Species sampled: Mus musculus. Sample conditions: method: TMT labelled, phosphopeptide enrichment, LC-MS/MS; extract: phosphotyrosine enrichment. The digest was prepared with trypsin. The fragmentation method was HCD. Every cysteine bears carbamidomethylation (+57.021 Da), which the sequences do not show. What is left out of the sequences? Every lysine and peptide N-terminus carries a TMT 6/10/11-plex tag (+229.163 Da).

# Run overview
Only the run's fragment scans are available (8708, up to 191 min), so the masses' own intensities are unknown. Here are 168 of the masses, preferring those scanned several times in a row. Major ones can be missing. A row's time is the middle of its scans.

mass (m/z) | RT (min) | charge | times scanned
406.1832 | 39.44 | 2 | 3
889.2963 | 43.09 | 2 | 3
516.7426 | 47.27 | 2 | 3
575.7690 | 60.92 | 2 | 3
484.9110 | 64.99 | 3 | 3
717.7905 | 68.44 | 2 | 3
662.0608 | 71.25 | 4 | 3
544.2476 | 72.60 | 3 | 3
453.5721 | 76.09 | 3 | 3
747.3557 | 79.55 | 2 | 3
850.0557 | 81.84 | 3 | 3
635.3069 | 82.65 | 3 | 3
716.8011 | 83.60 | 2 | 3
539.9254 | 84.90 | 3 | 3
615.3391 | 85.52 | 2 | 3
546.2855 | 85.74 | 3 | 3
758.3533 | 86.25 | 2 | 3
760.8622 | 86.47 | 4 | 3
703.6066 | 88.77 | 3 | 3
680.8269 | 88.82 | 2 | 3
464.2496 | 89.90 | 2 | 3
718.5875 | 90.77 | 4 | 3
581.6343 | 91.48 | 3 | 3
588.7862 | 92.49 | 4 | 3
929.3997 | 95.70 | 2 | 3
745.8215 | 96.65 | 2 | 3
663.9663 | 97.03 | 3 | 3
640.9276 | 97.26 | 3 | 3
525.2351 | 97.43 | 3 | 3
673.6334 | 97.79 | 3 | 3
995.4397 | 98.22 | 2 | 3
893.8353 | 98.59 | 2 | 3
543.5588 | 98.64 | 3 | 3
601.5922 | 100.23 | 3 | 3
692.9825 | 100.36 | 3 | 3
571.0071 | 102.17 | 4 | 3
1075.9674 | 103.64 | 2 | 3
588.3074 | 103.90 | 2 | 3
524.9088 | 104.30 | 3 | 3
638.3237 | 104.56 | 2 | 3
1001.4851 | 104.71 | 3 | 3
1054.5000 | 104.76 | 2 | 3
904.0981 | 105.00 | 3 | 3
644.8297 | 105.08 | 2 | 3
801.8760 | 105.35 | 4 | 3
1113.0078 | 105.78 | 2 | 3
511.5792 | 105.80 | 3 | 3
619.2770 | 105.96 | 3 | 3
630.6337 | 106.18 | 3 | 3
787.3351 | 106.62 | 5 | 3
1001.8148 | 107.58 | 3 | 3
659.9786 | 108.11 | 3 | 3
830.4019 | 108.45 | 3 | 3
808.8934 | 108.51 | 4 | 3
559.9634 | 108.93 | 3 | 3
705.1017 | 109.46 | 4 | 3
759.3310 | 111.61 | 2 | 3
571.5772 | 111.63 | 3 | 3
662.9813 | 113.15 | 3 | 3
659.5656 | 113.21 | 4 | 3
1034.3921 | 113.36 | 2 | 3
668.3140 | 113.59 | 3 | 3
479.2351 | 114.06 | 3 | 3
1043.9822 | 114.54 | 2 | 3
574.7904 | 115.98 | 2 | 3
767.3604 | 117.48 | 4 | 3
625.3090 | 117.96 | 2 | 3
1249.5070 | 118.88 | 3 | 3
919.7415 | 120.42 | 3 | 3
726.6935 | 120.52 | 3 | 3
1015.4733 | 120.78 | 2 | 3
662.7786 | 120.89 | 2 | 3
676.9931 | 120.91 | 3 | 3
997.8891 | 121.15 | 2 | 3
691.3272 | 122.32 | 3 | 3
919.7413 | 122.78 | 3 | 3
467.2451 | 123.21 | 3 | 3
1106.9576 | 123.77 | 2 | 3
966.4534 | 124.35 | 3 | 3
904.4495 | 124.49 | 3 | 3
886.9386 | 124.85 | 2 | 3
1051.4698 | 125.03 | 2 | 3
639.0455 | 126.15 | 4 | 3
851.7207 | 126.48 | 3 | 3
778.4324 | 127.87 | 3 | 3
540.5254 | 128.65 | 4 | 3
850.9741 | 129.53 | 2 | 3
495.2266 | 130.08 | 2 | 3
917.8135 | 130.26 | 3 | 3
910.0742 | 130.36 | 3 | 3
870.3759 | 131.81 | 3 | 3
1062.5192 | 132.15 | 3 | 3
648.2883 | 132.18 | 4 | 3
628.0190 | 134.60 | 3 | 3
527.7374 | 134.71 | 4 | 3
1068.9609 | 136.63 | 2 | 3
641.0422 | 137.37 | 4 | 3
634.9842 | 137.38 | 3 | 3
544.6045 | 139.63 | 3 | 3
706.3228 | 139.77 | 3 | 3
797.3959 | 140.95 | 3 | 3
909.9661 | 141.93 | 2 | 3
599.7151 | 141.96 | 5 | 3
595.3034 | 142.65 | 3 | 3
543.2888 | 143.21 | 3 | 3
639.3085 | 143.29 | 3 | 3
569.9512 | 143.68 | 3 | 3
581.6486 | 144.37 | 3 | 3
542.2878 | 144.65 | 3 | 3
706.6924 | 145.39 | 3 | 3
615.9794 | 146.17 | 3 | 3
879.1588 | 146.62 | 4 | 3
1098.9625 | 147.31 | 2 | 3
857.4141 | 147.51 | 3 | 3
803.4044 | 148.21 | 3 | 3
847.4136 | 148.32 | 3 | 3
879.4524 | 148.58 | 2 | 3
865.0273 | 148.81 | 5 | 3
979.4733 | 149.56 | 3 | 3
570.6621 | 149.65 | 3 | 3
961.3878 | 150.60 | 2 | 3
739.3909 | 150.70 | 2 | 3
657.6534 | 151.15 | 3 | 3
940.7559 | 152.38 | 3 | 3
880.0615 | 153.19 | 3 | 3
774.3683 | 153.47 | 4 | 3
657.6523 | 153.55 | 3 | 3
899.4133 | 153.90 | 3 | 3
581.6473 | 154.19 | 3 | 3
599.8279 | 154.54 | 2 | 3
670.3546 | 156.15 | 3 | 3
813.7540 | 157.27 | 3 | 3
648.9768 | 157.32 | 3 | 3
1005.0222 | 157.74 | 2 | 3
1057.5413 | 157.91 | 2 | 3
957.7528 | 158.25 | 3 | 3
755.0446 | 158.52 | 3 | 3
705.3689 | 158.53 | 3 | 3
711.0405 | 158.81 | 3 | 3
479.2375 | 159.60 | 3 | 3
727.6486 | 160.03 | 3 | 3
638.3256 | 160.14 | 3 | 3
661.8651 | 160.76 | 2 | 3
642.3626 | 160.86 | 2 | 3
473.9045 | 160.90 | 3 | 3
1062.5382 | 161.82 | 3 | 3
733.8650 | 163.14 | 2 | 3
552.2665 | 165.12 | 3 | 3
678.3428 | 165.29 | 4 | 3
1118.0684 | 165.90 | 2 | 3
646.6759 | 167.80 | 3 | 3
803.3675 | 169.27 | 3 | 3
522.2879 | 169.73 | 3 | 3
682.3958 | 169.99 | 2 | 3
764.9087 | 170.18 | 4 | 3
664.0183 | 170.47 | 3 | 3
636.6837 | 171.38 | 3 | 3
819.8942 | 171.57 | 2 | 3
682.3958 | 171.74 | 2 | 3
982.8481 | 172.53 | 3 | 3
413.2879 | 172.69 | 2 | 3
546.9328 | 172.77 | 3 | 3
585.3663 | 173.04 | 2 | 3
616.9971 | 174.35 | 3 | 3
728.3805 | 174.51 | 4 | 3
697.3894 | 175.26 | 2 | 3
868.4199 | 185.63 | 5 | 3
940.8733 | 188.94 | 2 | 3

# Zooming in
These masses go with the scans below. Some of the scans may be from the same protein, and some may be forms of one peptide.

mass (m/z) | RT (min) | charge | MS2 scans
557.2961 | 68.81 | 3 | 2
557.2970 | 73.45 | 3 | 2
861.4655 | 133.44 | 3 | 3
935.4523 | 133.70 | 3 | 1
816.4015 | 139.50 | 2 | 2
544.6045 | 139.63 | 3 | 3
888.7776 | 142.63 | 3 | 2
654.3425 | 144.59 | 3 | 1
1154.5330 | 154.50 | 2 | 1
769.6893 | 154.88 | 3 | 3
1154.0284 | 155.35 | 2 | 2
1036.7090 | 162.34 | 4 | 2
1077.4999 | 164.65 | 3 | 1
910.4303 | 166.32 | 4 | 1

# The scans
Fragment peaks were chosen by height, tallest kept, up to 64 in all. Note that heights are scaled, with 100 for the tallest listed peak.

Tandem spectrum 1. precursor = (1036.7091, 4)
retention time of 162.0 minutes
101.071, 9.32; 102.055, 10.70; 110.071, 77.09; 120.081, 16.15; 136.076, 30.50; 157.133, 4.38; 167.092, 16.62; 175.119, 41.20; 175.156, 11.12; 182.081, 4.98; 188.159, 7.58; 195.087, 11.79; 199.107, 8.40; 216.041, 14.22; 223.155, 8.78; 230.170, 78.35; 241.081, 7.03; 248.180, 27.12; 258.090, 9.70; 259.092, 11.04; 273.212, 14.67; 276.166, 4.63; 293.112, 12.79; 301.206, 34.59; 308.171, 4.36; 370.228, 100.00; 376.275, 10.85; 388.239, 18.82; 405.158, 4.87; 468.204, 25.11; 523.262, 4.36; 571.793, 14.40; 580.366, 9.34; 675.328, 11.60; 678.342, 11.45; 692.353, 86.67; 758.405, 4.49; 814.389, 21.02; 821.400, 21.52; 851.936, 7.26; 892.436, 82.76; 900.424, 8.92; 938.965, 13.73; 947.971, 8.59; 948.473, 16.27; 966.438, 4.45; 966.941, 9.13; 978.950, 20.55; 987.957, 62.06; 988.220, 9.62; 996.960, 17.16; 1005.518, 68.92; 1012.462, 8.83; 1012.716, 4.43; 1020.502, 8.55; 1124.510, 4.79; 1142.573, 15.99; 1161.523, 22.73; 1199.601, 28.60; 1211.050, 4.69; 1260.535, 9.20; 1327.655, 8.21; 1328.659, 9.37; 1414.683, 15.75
Annotated peaks:
370.228	b2-H3PO4+
692.353	y5+
892.436	y7+
230.170	cleaved tag
110.071	imm. H
1005.518	y8+
175.119	y1+
301.206	b1+
136.076	imm. Y
1199.601	y10+
468.204	b2+
821.400	y6+
167.092	int(GH-CO)
120.081	imm. F
1142.573	y9+
1414.683	y12+
273.212	a1+
571.793	y9++
216.041	imm. Y(ph)
195.087	int(GH)
675.328	y5-NH3+
678.342	b4+
102.055	imm. E
258.090	int(PC)
1328.659	y11+ isotope
580.366	b4-H3PO4+
101.071	imm. Q
900.424	b11++
1327.655	y11+
405.158	int(PCF)
758.405	b9-H3PO4++
308.171	int(GHL)
Interpretation: AS(ph)PLY(ph)ATYKADSFS(ph)EGDDLSQGHLAEPCFLR
Confidence: 0.40
Other candidates: AS(ph)PLY(ph)ATYKADS(ph)FSEGDDLSQGHLAEPCFLR - 0.30; AS(ph)PLY(ph)ATY(ph)KADSFSEGDDLSQGHLAEPCFLR - 0.05
Protein: Brain-enriched guanylate kinase-associated protein (Begain, Q68EF6), if the peptide is right

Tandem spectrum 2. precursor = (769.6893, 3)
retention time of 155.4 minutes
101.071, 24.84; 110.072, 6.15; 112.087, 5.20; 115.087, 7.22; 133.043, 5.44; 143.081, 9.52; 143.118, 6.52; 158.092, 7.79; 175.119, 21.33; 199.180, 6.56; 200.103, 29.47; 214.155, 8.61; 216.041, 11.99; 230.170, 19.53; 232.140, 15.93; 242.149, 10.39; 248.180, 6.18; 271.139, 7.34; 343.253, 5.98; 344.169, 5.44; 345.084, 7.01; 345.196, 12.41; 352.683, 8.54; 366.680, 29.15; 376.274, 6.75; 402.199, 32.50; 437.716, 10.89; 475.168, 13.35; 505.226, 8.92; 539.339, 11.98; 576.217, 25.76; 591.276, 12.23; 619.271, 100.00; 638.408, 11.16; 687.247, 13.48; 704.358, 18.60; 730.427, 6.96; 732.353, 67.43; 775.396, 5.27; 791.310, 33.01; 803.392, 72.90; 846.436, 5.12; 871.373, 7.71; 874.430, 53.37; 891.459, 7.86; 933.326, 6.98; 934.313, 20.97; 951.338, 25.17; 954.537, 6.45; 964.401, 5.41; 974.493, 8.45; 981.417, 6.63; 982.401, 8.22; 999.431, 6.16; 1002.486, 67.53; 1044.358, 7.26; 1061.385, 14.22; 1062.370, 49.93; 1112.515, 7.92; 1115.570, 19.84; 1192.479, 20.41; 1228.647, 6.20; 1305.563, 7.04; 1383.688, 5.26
Annotated peaks:
619.271	b3+
803.392	b5+
1002.486	b7+
732.353	b4+
874.430	b6+
1062.370	y8-NH3+
791.310	y6+
200.103	int(AQ)
576.217	y4+
951.338	y7+
101.071	imm. Q
175.119	y1+
934.313	y7-NH3+
1192.479	y9+
1115.570	b8+
230.170	cleaved tag
704.358	a4+
232.140	y2+
1061.385	y8-H2O+
687.247	y5-NH3+
475.168	y3+
345.196	b1+
591.276	a3+
216.041	imm. Y(ph)
242.149	int(QL)
143.081	int(AA)
505.226	b2+
214.155	int(QL-CO)
974.493	a7+
158.092	y1-NH3+
271.139	int(AAQ)
115.087	int(AA-CO)
1305.563	y10+
345.084	int(TY(ph))
933.326	y7-H2O+
1228.647	b9+
133.043	imm. C(cam)
775.396	a5+
112.087	imm. R-NH3
846.436	a6+
Interpretation: DCNLAAQLLQCSQTY(ph)GR
Confidence: 0.99
Protein: Brain-enriched guanylate kinase-associated protein (Begain, Q68EF6)

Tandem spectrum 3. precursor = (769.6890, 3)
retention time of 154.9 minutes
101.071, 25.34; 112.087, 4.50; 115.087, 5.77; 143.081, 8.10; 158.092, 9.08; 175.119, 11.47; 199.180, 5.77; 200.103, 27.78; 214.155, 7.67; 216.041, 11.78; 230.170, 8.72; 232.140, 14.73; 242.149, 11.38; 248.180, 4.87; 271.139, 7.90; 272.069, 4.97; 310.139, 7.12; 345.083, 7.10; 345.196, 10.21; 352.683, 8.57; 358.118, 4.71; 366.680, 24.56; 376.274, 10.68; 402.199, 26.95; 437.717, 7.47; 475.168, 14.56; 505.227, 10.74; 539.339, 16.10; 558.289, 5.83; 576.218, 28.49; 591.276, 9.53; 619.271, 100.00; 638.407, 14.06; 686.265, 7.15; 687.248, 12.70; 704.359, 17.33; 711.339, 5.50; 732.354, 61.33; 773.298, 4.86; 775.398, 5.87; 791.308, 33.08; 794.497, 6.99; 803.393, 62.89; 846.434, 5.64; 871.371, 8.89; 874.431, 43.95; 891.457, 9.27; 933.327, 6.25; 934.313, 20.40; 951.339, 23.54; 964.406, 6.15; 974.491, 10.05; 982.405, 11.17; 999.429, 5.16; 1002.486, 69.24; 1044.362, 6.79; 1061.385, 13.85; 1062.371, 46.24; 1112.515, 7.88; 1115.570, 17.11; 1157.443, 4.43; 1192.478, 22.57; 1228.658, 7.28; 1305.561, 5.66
The same precursor as scan 2. The peaks in common include scan 2's y1+, y2+, y3+, y4+, y6+, y7+, y9+ and y10+.
Annotated peaks:
619.271	b3+
1002.486	b7+
803.393	b5+
732.354	b4+
1062.371	y8-NH3+
874.431	b6+
791.308	y6+
576.218	y4+
200.103	int(AQ)
101.071	imm. Q
951.339	y7+
1192.478	y9+
934.313	y7-NH3+
704.359	a4+
1115.570	b8+
232.140	y2+
475.168	y3+
1061.385	y8-H2O+
687.248	y5-NH3+
216.041	imm. Y(ph)
175.119	y1+
242.149	int(QL)
505.227	b2+
345.196	b1+
974.491	a7+
591.276	a3+
158.092	y1-NH3+
230.170	cleaved tag
143.081	int(AA)
271.139	int(AAQ)
214.155	int(QL-CO)
1228.658	b9+
686.265	y5-H2O+
345.083	int(TY(ph))
933.327	y7-H2O+
775.398	a5+
115.087	int(AA-CO)
1305.561	y10+
846.434	a6+
773.298	y6-H2O+
112.087	imm. R-NH3
Interpretation: DCNLAAQLLQCSQTY(ph)GR
Confidence: 0.99
Protein: Brain-enriched guanylate kinase-associated protein (Begain, Q68EF6)

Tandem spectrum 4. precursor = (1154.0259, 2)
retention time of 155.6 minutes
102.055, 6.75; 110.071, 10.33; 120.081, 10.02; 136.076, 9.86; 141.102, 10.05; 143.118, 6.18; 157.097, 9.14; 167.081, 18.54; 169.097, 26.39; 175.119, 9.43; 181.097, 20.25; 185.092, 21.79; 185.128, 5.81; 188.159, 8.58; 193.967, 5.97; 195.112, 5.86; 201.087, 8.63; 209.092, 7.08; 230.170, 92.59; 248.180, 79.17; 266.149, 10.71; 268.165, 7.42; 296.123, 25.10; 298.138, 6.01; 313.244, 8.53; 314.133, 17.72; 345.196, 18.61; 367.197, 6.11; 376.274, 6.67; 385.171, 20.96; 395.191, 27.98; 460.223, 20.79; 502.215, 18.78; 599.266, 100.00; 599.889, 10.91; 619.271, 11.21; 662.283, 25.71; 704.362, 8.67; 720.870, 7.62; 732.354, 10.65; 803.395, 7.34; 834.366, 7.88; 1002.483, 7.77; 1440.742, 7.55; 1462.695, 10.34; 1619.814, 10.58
The same neutral mass as scan 3, at another charge. Recurring here: scan 3's b1+, b3+, b4+, b5+, b7+ and y1+.
Annotated peaks:
230.170	cleaved tag
345.196	b1+
619.271	b3+
732.354	b4+
136.076	imm. Y
175.119	y1+
704.362	a4+
1002.483	b7+
803.395	b5+
Interpretation: DCNLAAQLLQCSQTY(ph)GR
Confidence: 0.55
Other candidates: DCNLAAQLLQCS(ph)QTYGR - 0.20; DCNLAAQLLQCSQT(ph)YGR - 0.15
Protein: Brain-enriched guanylate kinase-associated protein (Begain, Q68EF6)

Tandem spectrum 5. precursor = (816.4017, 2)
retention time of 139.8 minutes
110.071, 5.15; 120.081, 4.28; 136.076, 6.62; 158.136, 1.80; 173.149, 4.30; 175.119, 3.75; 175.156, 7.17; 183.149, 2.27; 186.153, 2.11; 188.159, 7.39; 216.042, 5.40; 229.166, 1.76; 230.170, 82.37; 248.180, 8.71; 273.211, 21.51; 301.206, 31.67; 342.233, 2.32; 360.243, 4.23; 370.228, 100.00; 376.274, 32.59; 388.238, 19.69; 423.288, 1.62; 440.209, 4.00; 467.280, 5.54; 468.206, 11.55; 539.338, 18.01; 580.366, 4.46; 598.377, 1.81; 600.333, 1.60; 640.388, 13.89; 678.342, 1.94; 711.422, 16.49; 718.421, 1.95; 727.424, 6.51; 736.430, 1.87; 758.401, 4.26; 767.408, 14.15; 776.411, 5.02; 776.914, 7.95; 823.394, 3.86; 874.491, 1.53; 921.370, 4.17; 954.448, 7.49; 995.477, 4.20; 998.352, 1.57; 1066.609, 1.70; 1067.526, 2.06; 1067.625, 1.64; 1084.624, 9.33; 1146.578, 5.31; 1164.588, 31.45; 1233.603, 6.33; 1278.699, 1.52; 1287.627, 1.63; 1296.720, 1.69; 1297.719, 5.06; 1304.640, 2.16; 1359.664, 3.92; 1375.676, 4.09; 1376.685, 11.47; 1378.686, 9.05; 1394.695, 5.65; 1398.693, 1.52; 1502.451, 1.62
Annotated peaks:
370.228	b2-H3PO4+
230.170	cleaved tag
376.274	y1+
301.206	b1+
1164.588	y7+
273.211	a1+
539.338	y2+
711.422	y4+
767.408	prec-H3PO4++
640.388	y3+
468.206	b2+
954.448	y5+
136.076	imm. Y
1233.603	y8-H3PO4+
467.280	b3-H3PO4+
216.042	imm. Y(ph)
1146.578	y7-H2O+
580.366	b4-H3PO4+
995.477	b7-H3PO4+
921.370	b5+
440.209	a2+
823.394	b5-H3PO4+
1067.526	y6+
678.342	b4+
Interpretation: AS(ph)PLY(ph)ATYK
Confidence: 0.99
Protein: Brain-enriched guanylate kinase-associated protein (Begain, Q68EF6)

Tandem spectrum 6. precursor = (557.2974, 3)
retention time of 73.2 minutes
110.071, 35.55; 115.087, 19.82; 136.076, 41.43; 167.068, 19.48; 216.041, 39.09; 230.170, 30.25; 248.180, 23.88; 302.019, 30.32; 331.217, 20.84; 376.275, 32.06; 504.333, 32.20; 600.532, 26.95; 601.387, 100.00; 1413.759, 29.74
Annotated peaks:
601.387	y3+
136.076	imm. Y
216.041	imm. Y(ph)
110.071	imm. H
504.333	y2+
376.275	y1+
230.170	cleaved tag
331.217	b1+
Interpretation: TTHY(ph)GSLPQK
Confidence: 0.80
Other candidates: TT(ph)HYGSLPQK - 0.05
Protein: Myelin basic protein (Mbp, P04370)

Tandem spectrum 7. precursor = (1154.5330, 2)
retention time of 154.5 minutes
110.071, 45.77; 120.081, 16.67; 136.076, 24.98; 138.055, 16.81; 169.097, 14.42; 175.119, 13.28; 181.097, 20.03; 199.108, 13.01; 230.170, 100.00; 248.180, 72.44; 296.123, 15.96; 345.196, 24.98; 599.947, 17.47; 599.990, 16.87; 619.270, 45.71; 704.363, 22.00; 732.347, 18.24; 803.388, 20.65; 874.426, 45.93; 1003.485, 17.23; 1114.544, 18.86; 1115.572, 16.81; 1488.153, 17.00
Annotated peaks:
230.170	cleaved tag
874.426	b6+
619.270	b3+
136.076	imm. Y
345.196	b1+
803.388	b5+
732.347	b4+
1115.572	b8+
175.119	y1+
Interpretation: DCNLAAQLLQCS(ph)QTYGR at M+1
Confidence: 0.30
Other candidates: DCNLAAQLLQCSQTY(ph)GR at M+1 - 0.30; DCNLAAQLLQCSQT(ph)YGR at M+1 - 0.25
Protein: Brain-enriched guanylate kinase-associated protein (Begain, Q68EF6)

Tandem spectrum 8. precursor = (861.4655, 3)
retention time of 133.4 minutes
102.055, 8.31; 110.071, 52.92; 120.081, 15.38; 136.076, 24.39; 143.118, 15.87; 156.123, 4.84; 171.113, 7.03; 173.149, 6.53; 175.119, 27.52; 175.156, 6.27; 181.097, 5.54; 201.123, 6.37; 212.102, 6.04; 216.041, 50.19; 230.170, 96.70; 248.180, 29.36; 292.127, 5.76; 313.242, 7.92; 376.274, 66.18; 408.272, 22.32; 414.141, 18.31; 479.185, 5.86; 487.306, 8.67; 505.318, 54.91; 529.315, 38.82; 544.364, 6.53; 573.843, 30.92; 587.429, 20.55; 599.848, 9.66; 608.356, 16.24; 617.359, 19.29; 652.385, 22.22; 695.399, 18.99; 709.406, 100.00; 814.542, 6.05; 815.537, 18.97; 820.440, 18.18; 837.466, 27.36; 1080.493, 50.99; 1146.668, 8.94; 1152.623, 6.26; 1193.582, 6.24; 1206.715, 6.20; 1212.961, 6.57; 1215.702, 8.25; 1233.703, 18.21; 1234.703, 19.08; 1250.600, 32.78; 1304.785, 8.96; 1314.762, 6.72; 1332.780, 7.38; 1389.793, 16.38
Annotated peaks:
709.406	y4+
230.170	cleaved tag
376.274	y1+
505.318	y2+
1080.493	y6+
216.041	imm. Y(ph)
1250.600	y8+
573.843	b6++
837.466	y5+
136.076	imm. Y
408.272	b3++
652.385	y3+
587.429	b1+
617.359	b7++
1234.703	b7+ isotope
695.399	b9++
815.537	b3+
414.141	int(GIY(ph))
1233.703	b7+
820.440	y5-NH3+
1389.793	b9+
608.356	b7-H2O++
143.118	int(GI-CO)
120.081	imm. F
1304.785	a8+
1146.668	b6+
487.306	y2-H2O+
102.055	imm. E
1215.702	b7-H2O+
1332.780	b8+
171.113	int(GI)
1314.762	b8-H2O+
1193.582	y7+
Interpretation: KLDTTESVGIY(ph)QGFEK
Confidence: 0.99
Protein: Protein kinase C delta type (Prkcd, P28867)

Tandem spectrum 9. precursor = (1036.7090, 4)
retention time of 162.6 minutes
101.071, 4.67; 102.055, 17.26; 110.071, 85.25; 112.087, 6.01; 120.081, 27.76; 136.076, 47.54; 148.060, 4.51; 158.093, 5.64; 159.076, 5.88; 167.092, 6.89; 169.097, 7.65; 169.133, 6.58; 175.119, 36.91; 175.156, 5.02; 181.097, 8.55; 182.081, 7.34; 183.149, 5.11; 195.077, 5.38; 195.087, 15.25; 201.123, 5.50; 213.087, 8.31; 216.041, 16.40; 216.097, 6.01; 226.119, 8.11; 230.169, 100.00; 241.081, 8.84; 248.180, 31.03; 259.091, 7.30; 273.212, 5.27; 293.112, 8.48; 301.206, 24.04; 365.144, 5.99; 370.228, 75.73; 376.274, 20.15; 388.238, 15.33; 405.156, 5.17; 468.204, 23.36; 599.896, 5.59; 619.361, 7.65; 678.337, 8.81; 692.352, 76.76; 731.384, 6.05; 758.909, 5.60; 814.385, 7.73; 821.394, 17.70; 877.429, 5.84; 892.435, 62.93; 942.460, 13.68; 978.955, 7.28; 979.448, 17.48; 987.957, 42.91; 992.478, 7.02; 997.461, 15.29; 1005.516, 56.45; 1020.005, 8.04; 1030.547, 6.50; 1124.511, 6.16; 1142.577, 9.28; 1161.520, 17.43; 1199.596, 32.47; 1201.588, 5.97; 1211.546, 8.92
Annotated peaks:
230.169	cleaved tag
110.071	imm. H
692.352	y5+
370.228	b2-H3PO4+
892.435	y7+
1005.516	y8+
136.076	imm. Y
175.119	y1+
1199.596	y10+
120.081	imm. F
301.206	b1+
468.204	b2+
821.394	y6+
102.055	imm. E
216.041	imm. Y(ph)
195.087	int(GH)
1142.577	y9+
678.337	b4+
167.092	int(GH-CO)
216.097	int(SQ)
112.087	imm. R-NH3
158.093	y1-NH3+
201.123	int(LS)
273.212	a1+
405.156	int(PCF)
101.071	imm. Q
Interpretation: AS(ph)PLY(ph)ATY(ph)KADSFSEGDDLSQGHLAEPCFLR
Confidence: 0.40
Other candidates: AS(ph)PLY(ph)ATYKADS(ph)FSEGDDLSQGHLAEPCFLR - 0.10; AS(ph)PLY(ph)ATYKADSFS(ph)EGDDLSQGHLAEPCFLR - 0.10; AS(ph)PLY(ph)ATYKADSFSEGDDLS(ph)QGHLAEPCFLR - 0.10
Protein: Brain-enriched guanylate kinase-associated protein (Begain, Q68EF6), if the peptide is right

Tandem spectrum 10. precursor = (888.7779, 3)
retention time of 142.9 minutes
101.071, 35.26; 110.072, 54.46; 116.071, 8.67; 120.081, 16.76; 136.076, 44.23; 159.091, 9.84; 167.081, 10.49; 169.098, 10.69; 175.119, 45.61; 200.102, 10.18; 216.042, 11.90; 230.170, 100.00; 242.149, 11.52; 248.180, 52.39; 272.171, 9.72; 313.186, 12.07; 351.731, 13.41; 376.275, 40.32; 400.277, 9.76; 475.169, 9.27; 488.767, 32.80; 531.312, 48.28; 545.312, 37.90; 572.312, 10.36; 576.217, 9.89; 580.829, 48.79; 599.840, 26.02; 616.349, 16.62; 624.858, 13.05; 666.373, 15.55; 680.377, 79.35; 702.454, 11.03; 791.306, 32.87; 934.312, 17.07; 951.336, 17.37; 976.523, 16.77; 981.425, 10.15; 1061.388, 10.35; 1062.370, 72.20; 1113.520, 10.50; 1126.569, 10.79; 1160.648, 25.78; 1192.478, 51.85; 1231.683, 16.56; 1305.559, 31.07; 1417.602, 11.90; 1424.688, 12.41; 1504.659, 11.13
Relative to scan 2, this peptide measures about 357.27 Da heavier. The peaks in common include scan 2's y1+, y3+, y4+, y6+, y7+, y9+ and y10+. Shifted by that mass: that scan's b1+ to 702.454 (b2+ here), b3+ to 976.523 (b4+ here), b5+ to 1160.648 (b6+ here), b6+ to 1231.683 (b7+ here).
Annotated peaks:
230.170	cleaved tag
680.377	b8++
1062.370	y8-NH3+
1192.478	y9+
580.829	b6++
175.119	y1+
136.076	imm. Y
545.312	b5++
101.071	imm. Q
791.306	y6+
488.767	b4++
1305.559	y10+
1160.648	b6+
951.336	y7+
934.312	y7-NH3+
976.523	b4+
616.349	b7++
1231.683	b7+
351.731	b2++
313.186	int(AQL)
216.042	imm. Y(ph)
242.149	int(QL)
1504.659	y12+
702.454	b2+
572.312	b6-NH3++
1061.388	y8-H2O+
200.102	int(AQ)
576.217	y4+
475.169	y3+
Interpretation: KDCNLAAQLLQCSQTY(ph)GR
Confidence: 0.99
Protein: Brain-enriched guanylate kinase-associated protein (Begain, Q68EF6)

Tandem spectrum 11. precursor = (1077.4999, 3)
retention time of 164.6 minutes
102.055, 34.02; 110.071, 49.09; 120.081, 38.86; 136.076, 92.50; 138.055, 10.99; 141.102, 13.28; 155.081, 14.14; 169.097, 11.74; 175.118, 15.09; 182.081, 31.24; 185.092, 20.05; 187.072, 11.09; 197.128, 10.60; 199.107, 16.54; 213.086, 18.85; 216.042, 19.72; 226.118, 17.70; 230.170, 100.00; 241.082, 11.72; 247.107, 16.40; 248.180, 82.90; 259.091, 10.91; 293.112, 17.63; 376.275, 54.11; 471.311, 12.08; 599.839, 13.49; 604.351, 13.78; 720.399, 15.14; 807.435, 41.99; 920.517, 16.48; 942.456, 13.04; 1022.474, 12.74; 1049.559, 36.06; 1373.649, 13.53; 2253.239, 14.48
Annotated peaks:
230.170	cleaved tag
136.076	imm. Y
807.435	y7+
120.081	imm. F
1049.559	y9+
102.055	imm. E
216.042	imm. Y(ph)
920.517	y8+
720.399	y6+
175.118	y1+
604.351	b4+
1022.474	b8+
Interpretation: SSTVTSDDNDNEY(ph)TTELELSPFSTIR
Confidence: 0.80
Protein: Prosaposin receptor GPR37 (Gpr37, Q9QY42), if the peptide is right

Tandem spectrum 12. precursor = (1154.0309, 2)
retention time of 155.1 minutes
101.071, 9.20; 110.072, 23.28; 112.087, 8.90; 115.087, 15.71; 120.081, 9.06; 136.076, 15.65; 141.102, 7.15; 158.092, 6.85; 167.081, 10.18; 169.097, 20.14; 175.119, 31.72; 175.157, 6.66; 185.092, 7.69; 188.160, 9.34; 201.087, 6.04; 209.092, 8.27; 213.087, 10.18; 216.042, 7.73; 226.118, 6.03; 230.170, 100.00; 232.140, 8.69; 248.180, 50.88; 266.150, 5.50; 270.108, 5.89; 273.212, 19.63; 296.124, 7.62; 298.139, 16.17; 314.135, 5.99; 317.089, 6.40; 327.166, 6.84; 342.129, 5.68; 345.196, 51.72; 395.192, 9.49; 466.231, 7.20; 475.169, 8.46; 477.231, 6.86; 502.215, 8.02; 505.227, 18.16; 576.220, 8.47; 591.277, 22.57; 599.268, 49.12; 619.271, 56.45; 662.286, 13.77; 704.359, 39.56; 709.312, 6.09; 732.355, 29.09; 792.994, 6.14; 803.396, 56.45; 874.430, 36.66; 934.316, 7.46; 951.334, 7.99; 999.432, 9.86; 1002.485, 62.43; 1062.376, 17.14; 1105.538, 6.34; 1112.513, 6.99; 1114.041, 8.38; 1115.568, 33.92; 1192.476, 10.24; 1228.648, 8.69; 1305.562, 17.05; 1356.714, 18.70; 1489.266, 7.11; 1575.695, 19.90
The same neutral mass as scan 2, in a different charge state and at about the same time. The peaks in common include that scan's b9+, y1+, y2+, y3+, y4+, y7+, y9+ and y10+.
Annotated peaks:
230.170	cleaved tag
1002.485	b7+
619.271	b3+
803.396	b5+
345.196	b1+
704.359	a4+
874.430	b6+
1115.568	b8+
175.119	y1+
732.355	b4+
591.277	a3+
1575.695	y13+
1356.714	b10+
505.227	b2+
1062.376	y8-NH3+
1305.562	y10+
136.076	imm. Y
1192.476	y9+
101.071	imm. Q
112.087	imm. R-NH3
232.140	y2+
1228.648	b9+
576.220	y4+
475.169	y3+
951.334	y7+
216.042	imm. Y(ph)
934.316	y7-NH3+
477.231	a2+
158.092	y1-NH3+
Interpretation: DCNLAAQLLQCSQTY(ph)GR
Confidence: 0.99
Protein: Brain-enriched guanylate kinase-associated protein (Begain, Q68EF6)

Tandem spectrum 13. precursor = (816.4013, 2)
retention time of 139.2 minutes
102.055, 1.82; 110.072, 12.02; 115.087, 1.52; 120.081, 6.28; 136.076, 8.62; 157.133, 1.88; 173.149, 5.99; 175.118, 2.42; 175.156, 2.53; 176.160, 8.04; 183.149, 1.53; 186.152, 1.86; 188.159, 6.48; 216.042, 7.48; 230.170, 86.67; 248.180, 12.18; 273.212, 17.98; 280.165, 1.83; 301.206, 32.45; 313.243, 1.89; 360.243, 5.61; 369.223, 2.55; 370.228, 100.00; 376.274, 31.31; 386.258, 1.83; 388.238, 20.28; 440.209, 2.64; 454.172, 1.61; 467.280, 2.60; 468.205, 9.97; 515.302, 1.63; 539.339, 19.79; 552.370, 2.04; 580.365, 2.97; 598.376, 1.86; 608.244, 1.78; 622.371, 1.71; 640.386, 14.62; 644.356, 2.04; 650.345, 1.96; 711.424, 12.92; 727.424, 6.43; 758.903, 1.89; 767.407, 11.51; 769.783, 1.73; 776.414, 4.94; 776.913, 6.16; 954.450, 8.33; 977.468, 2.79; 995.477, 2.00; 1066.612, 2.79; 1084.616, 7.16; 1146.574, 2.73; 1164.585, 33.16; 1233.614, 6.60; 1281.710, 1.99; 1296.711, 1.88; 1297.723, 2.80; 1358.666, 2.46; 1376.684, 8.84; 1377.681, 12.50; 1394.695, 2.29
The same precursor as scan 5. The peaks in common include that scan's b1+, b2+, y1+, y2+, y3+, y4+, y5+ and y7+.
Annotated peaks:
370.228	b2-H3PO4+
230.170	cleaved tag
1164.585	y7+
301.206	b1+
376.274	y1+
539.339	y2+
273.212	a1+
640.386	y3+
711.424	y4+
767.407	prec-H3PO4++
468.205	b2+
136.076	imm. Y
954.450	y5+
216.042	imm. Y(ph)
1233.614	y8-H3PO4+
580.365	b4-H3PO4+
1146.574	y7-H2O+
440.209	a2+
467.280	b3-H3PO4+
995.477	b7-H3PO4+
622.371	y3-H2O+
454.172	int(PLY(ph))
Interpretation: AS(ph)PLY(ph)ATYK
Confidence: 0.99
Protein: Brain-enriched guanylate kinase-associated protein (Begain, Q68EF6)

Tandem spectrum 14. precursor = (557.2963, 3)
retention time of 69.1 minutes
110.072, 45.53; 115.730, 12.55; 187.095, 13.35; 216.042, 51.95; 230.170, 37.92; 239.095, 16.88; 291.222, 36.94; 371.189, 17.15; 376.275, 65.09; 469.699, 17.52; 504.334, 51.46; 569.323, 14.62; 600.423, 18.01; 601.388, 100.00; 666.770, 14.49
Annotated peaks:
601.388	y3+
376.275	y1+
216.042	imm. Y(ph)
504.334	y2+
110.072	imm. H
230.170	cleaved tag
469.699	b6-H2O++
569.323	b3+
Interpretation: TTHY(ph)GSLPQK
Confidence: 0.85
Protein: Myelin basic protein (Mbp, P04370)

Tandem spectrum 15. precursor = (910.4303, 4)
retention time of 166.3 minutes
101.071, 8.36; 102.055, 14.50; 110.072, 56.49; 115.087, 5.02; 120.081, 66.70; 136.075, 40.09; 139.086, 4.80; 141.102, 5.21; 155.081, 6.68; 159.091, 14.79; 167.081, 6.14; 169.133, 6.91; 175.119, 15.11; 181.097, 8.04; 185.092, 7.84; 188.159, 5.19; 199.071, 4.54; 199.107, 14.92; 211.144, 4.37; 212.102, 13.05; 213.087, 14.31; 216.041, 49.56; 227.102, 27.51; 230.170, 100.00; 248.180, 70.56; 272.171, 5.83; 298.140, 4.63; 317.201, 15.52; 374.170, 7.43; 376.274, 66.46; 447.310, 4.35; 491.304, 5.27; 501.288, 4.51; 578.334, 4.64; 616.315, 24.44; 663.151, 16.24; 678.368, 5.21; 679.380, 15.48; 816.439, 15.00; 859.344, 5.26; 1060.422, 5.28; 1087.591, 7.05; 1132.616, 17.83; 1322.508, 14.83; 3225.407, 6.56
Annotated peaks:
230.170	cleaved tag
120.081	imm. F
376.274	y1+
216.041	imm. Y(ph)
136.075	imm. Y
616.315	b4+
1132.616	y8-H3PO4+
317.201	b1+
1322.508	b9+
102.055	imm. E
101.071	imm. Q
374.170	int(PEF)
3225.407	y22+
1060.422	b7+
491.304	y2+
859.344	b5+
578.334	y3+
501.288	b3+
Interpretation: SPSDY(ph)SNFDPEFLNEKPQLS(ph)FSDK
Confidence: 0.85
Protein: Protein kinase C delta type (Prkcd, P28867)

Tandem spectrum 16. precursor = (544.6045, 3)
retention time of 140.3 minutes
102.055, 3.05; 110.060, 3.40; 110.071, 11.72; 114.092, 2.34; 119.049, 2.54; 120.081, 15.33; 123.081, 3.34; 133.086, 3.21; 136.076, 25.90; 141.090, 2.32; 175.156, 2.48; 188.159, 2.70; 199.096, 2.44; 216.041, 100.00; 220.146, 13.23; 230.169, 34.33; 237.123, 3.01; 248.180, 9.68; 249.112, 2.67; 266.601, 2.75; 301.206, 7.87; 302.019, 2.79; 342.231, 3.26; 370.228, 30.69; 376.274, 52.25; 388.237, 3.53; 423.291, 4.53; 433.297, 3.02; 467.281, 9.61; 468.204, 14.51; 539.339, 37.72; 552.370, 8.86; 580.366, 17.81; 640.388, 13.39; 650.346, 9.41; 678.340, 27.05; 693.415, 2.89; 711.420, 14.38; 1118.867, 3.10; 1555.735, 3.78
Same neutral mass as scan 5, in a different charge state and at about the same time. Shared peaks include scan 5's b1+, b2+, b4+, y1+, y2+, y3+ and y4+.
Annotated peaks:
216.041	imm. Y(ph)
376.274	y1+
539.339	y2+
230.169	cleaved tag
370.228	b2-H3PO4+
678.340	b4+
136.076	imm. Y
580.366	b4-H3PO4+
468.204	b2+
711.420	y4+
640.388	y3+
467.281	b3-H3PO4+
650.346	a4+
301.206	b1+
693.415	y4-H2O+
Interpretation: AS(ph)PLY(ph)ATYK
Confidence: 0.99
Protein: Brain-enriched guanylate kinase-associated protein (Begain, Q68EF6)

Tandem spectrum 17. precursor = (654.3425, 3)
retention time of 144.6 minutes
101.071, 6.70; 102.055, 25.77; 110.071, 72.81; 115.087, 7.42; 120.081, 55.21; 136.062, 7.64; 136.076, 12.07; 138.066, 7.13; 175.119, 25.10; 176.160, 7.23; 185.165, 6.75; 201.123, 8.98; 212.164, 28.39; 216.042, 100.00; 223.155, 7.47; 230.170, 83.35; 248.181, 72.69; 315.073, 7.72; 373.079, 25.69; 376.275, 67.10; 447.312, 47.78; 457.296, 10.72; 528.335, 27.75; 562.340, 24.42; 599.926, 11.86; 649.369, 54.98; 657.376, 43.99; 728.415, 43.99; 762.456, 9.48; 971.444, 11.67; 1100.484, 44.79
Annotated peaks:
216.042	imm. Y(ph)
230.170	cleaved tag
376.275	y1+
649.369	y4+
447.312	y2+
1100.484	b7+
657.376	b4+
728.415	b5+
528.335	b3+
102.055	imm. E
373.079	int(Y(ph)E)
562.340	y3+
136.076	imm. Y
971.444	b6+
457.296	b2+
762.456	y5+
201.123	int(LS)
315.073	int(AY(ph))
101.071	imm. Q
Interpretation: QVAEAY(ph)EVLSDAK
Confidence: 0.99
Protein: DnaJ homolog subfamily B member 6 (Dnajb6, O54946)

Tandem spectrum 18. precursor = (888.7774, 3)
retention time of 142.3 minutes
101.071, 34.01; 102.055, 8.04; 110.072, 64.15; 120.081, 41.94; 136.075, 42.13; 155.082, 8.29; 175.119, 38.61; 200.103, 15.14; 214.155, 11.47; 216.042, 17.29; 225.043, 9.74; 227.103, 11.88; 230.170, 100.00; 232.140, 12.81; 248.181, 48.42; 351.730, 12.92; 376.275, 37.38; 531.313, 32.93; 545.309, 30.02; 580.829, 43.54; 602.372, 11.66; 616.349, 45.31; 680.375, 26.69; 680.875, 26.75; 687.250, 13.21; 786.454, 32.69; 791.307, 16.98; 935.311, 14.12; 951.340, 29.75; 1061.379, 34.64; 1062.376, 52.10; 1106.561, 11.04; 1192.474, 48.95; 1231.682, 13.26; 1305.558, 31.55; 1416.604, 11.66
The same precursor as scan 10. Shared peaks include that scan's b7+, b7++, b8++, y1+, y6+, y7+, y9+ and y10+.
Annotated peaks:
230.170	cleaved tag
1062.376	y8-NH3+
1192.474	y9+
616.349	b7++
580.829	b6++
136.075	imm. Y
175.119	y1+
1061.379	y8-H2O+
101.071	imm. Q
1305.558	y10+
545.309	b5++
951.340	y7+
680.875	b8++ isotope
680.375	b8++
216.042	imm. Y(ph)
791.307	y6+
200.103	int(AQ)
1231.682	b7+
687.250	y5-NH3+
351.730	b2++
232.140	y2+
1416.604	y11-NH3+
Interpretation: KDCNLAAQLLQCSQTY(ph)GR
Confidence: 0.99
Protein: Brain-enriched guanylate kinase-associated protein (Begain, Q68EF6)

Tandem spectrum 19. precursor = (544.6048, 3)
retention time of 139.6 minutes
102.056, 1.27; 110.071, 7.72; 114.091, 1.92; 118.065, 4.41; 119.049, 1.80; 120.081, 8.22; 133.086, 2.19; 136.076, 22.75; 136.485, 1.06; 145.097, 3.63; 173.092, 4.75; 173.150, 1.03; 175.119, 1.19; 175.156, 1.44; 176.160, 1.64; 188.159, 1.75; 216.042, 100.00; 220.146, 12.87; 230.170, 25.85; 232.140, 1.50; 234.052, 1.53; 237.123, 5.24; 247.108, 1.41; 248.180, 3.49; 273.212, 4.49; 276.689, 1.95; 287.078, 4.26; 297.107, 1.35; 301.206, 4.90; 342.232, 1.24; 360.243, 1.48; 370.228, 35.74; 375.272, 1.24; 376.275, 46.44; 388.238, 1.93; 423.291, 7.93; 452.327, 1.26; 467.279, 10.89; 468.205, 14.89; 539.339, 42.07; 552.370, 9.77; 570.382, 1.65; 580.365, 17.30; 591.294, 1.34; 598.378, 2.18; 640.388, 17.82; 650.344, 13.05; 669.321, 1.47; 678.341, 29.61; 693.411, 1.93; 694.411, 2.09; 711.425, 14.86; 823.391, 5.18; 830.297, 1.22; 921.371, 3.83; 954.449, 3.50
The same precursor as scan 16. The peaks in common include that scan's b1+, b2+, b4+, y1+, y2+, y3+ and y4+.
Annotated peaks:
216.042	imm. Y(ph)
376.275	y1+
539.339	y2+
370.228	b2-H3PO4+
678.341	b4+
230.170	cleaved tag
136.076	imm. Y
640.388	y3+
580.365	b4-H3PO4+
468.205	b2+
711.425	y4+
650.344	a4+
467.279	b3-H3PO4+
823.391	b5-H3PO4+
301.206	b1+
173.092	int(AT)
273.212	a1+
921.371	b5+
145.097	int(AT-CO)
954.449	y5+
693.411	y4-H2O+
Interpretation: AS(ph)PLY(ph)ATYK
Confidence: 0.99
Protein: Brain-enriched guanylate kinase-associated protein (Begain, Q68EF6)

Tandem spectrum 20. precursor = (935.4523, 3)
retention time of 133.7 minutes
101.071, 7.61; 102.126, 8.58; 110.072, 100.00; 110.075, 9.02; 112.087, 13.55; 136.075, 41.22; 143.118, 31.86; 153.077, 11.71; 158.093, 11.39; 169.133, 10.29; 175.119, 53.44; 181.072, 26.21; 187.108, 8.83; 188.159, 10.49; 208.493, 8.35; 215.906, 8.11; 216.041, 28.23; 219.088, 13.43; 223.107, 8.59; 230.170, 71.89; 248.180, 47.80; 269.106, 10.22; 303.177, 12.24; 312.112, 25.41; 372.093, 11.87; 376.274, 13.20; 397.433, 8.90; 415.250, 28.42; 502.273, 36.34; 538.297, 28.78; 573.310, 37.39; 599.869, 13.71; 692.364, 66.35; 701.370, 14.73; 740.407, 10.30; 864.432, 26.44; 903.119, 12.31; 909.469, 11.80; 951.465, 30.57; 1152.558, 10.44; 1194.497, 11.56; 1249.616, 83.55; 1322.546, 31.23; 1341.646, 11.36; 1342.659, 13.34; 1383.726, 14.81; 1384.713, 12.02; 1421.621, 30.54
Annotated peaks:
230.170	cleaved tag
692.364	b10++
175.119	y1+
136.075	imm. Y
573.310	y7+
502.273	y6+
1322.546	y13+
951.465	y10+
1421.621	y14+
415.250	b2+
216.041	imm. Y(ph)
864.432	y9+
1383.726	b10+
701.370	y8+
112.087	imm. R-NH3
303.177	y3+
372.093	int(GAY(ph))
1194.497	y11+
158.093	y1-NH3+
740.407	b4-NH3+
101.071	imm. Q
Interpretation: GQWRPVSVEDVGAY(ph)SYQAGAAAGR
Confidence: 0.90
Protein: Brain-enriched guanylate kinase-associated protein (Begain, Q68EF6)

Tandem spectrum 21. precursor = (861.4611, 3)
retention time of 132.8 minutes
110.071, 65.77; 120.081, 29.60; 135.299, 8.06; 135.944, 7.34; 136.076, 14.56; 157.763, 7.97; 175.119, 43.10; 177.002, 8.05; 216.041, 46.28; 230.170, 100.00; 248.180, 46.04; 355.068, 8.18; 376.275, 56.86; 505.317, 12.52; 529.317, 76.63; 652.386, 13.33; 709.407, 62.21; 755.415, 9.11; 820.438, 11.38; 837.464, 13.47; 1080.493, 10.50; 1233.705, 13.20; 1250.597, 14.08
Same precursor as scan 8. Shared peaks include that scan's b7+, y1+, y2+, y3+, y4+, y5+, y6+ and y8+.
Annotated peaks:
230.170	cleaved tag
709.407	y4+
376.275	y1+
216.041	imm. Y(ph)
120.081	imm. F
136.076	imm. Y
1250.597	y8+
837.464	y5+
652.386	y3+
1233.705	b7+
505.317	y2+
820.438	y5-NH3+
1080.493	y6+
Interpretation: KLDTTESVGIY(ph)QGFEK
Confidence: 0.99
Protein: Protein kinase C delta type (Prkcd, P28867)

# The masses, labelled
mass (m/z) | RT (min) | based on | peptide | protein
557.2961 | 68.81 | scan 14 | TTHY(ph)GSLPQK | Mbp
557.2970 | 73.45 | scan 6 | TTHY(ph)GSLPQK (site uncertain) | Mbp
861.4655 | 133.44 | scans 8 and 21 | KLDTTESVGIY(ph)QGFEK | Prkcd
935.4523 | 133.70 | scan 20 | GQWRPVSVEDVGAY(ph)SYQAGAAAGR | Begain
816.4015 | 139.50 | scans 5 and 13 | AS(ph)PLY(ph)ATYK | Begain
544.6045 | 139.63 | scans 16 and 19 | AS(ph)PLY(ph)ATYK | Begain
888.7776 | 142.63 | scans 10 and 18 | KDCNLAAQLLQCSQTY(ph)GR | Begain
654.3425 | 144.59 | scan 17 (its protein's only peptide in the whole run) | QVAEAY(ph)EVLSDAK | Dnajb6 (rests on one peptide)
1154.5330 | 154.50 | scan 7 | DCNLAAQLLQCS(ph)QTYGR at M+1 (site uncertain) | Begain
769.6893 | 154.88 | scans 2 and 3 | DCNLAAQLLQCSQTY(ph)GR | Begain
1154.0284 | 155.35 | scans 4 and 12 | DCNLAAQLLQCSQTY(ph)GR | Begain
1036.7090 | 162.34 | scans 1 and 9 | AS(ph)PLY(ph)ATYKADSFS(ph)EGDDLSQGHLAEPCFLR (only a guess) | Begain, if the peptide is right
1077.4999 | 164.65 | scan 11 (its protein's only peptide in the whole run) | SSTVTSDDNDNEY(ph)TTELELSPFSTIR (uncertain) | Gpr37, if the peptide is right (rests on one peptide)
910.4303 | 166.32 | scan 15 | SPSDY(ph)SNFDPEFLNEKPQLS(ph)FSDK | Prkcd

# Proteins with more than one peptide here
- Scans 2, 3, 4, 5, 7, 10, 12, 13, 16, 18, 19 and 20: 4 peptides of Brain-enriched guanylate kinase-associated protein (Begain, Q68EF6). These scans cover residues 122-139, 415-438 and 472-480 of its 600 residues. Scans 1 and 9 may belong here too.
- Scans 8, 15 and 21: 2 peptides of Protein kinase C delta type (Prkcd, P28867). These scans cover residues 301-316 and 624-647 of its 674 residues.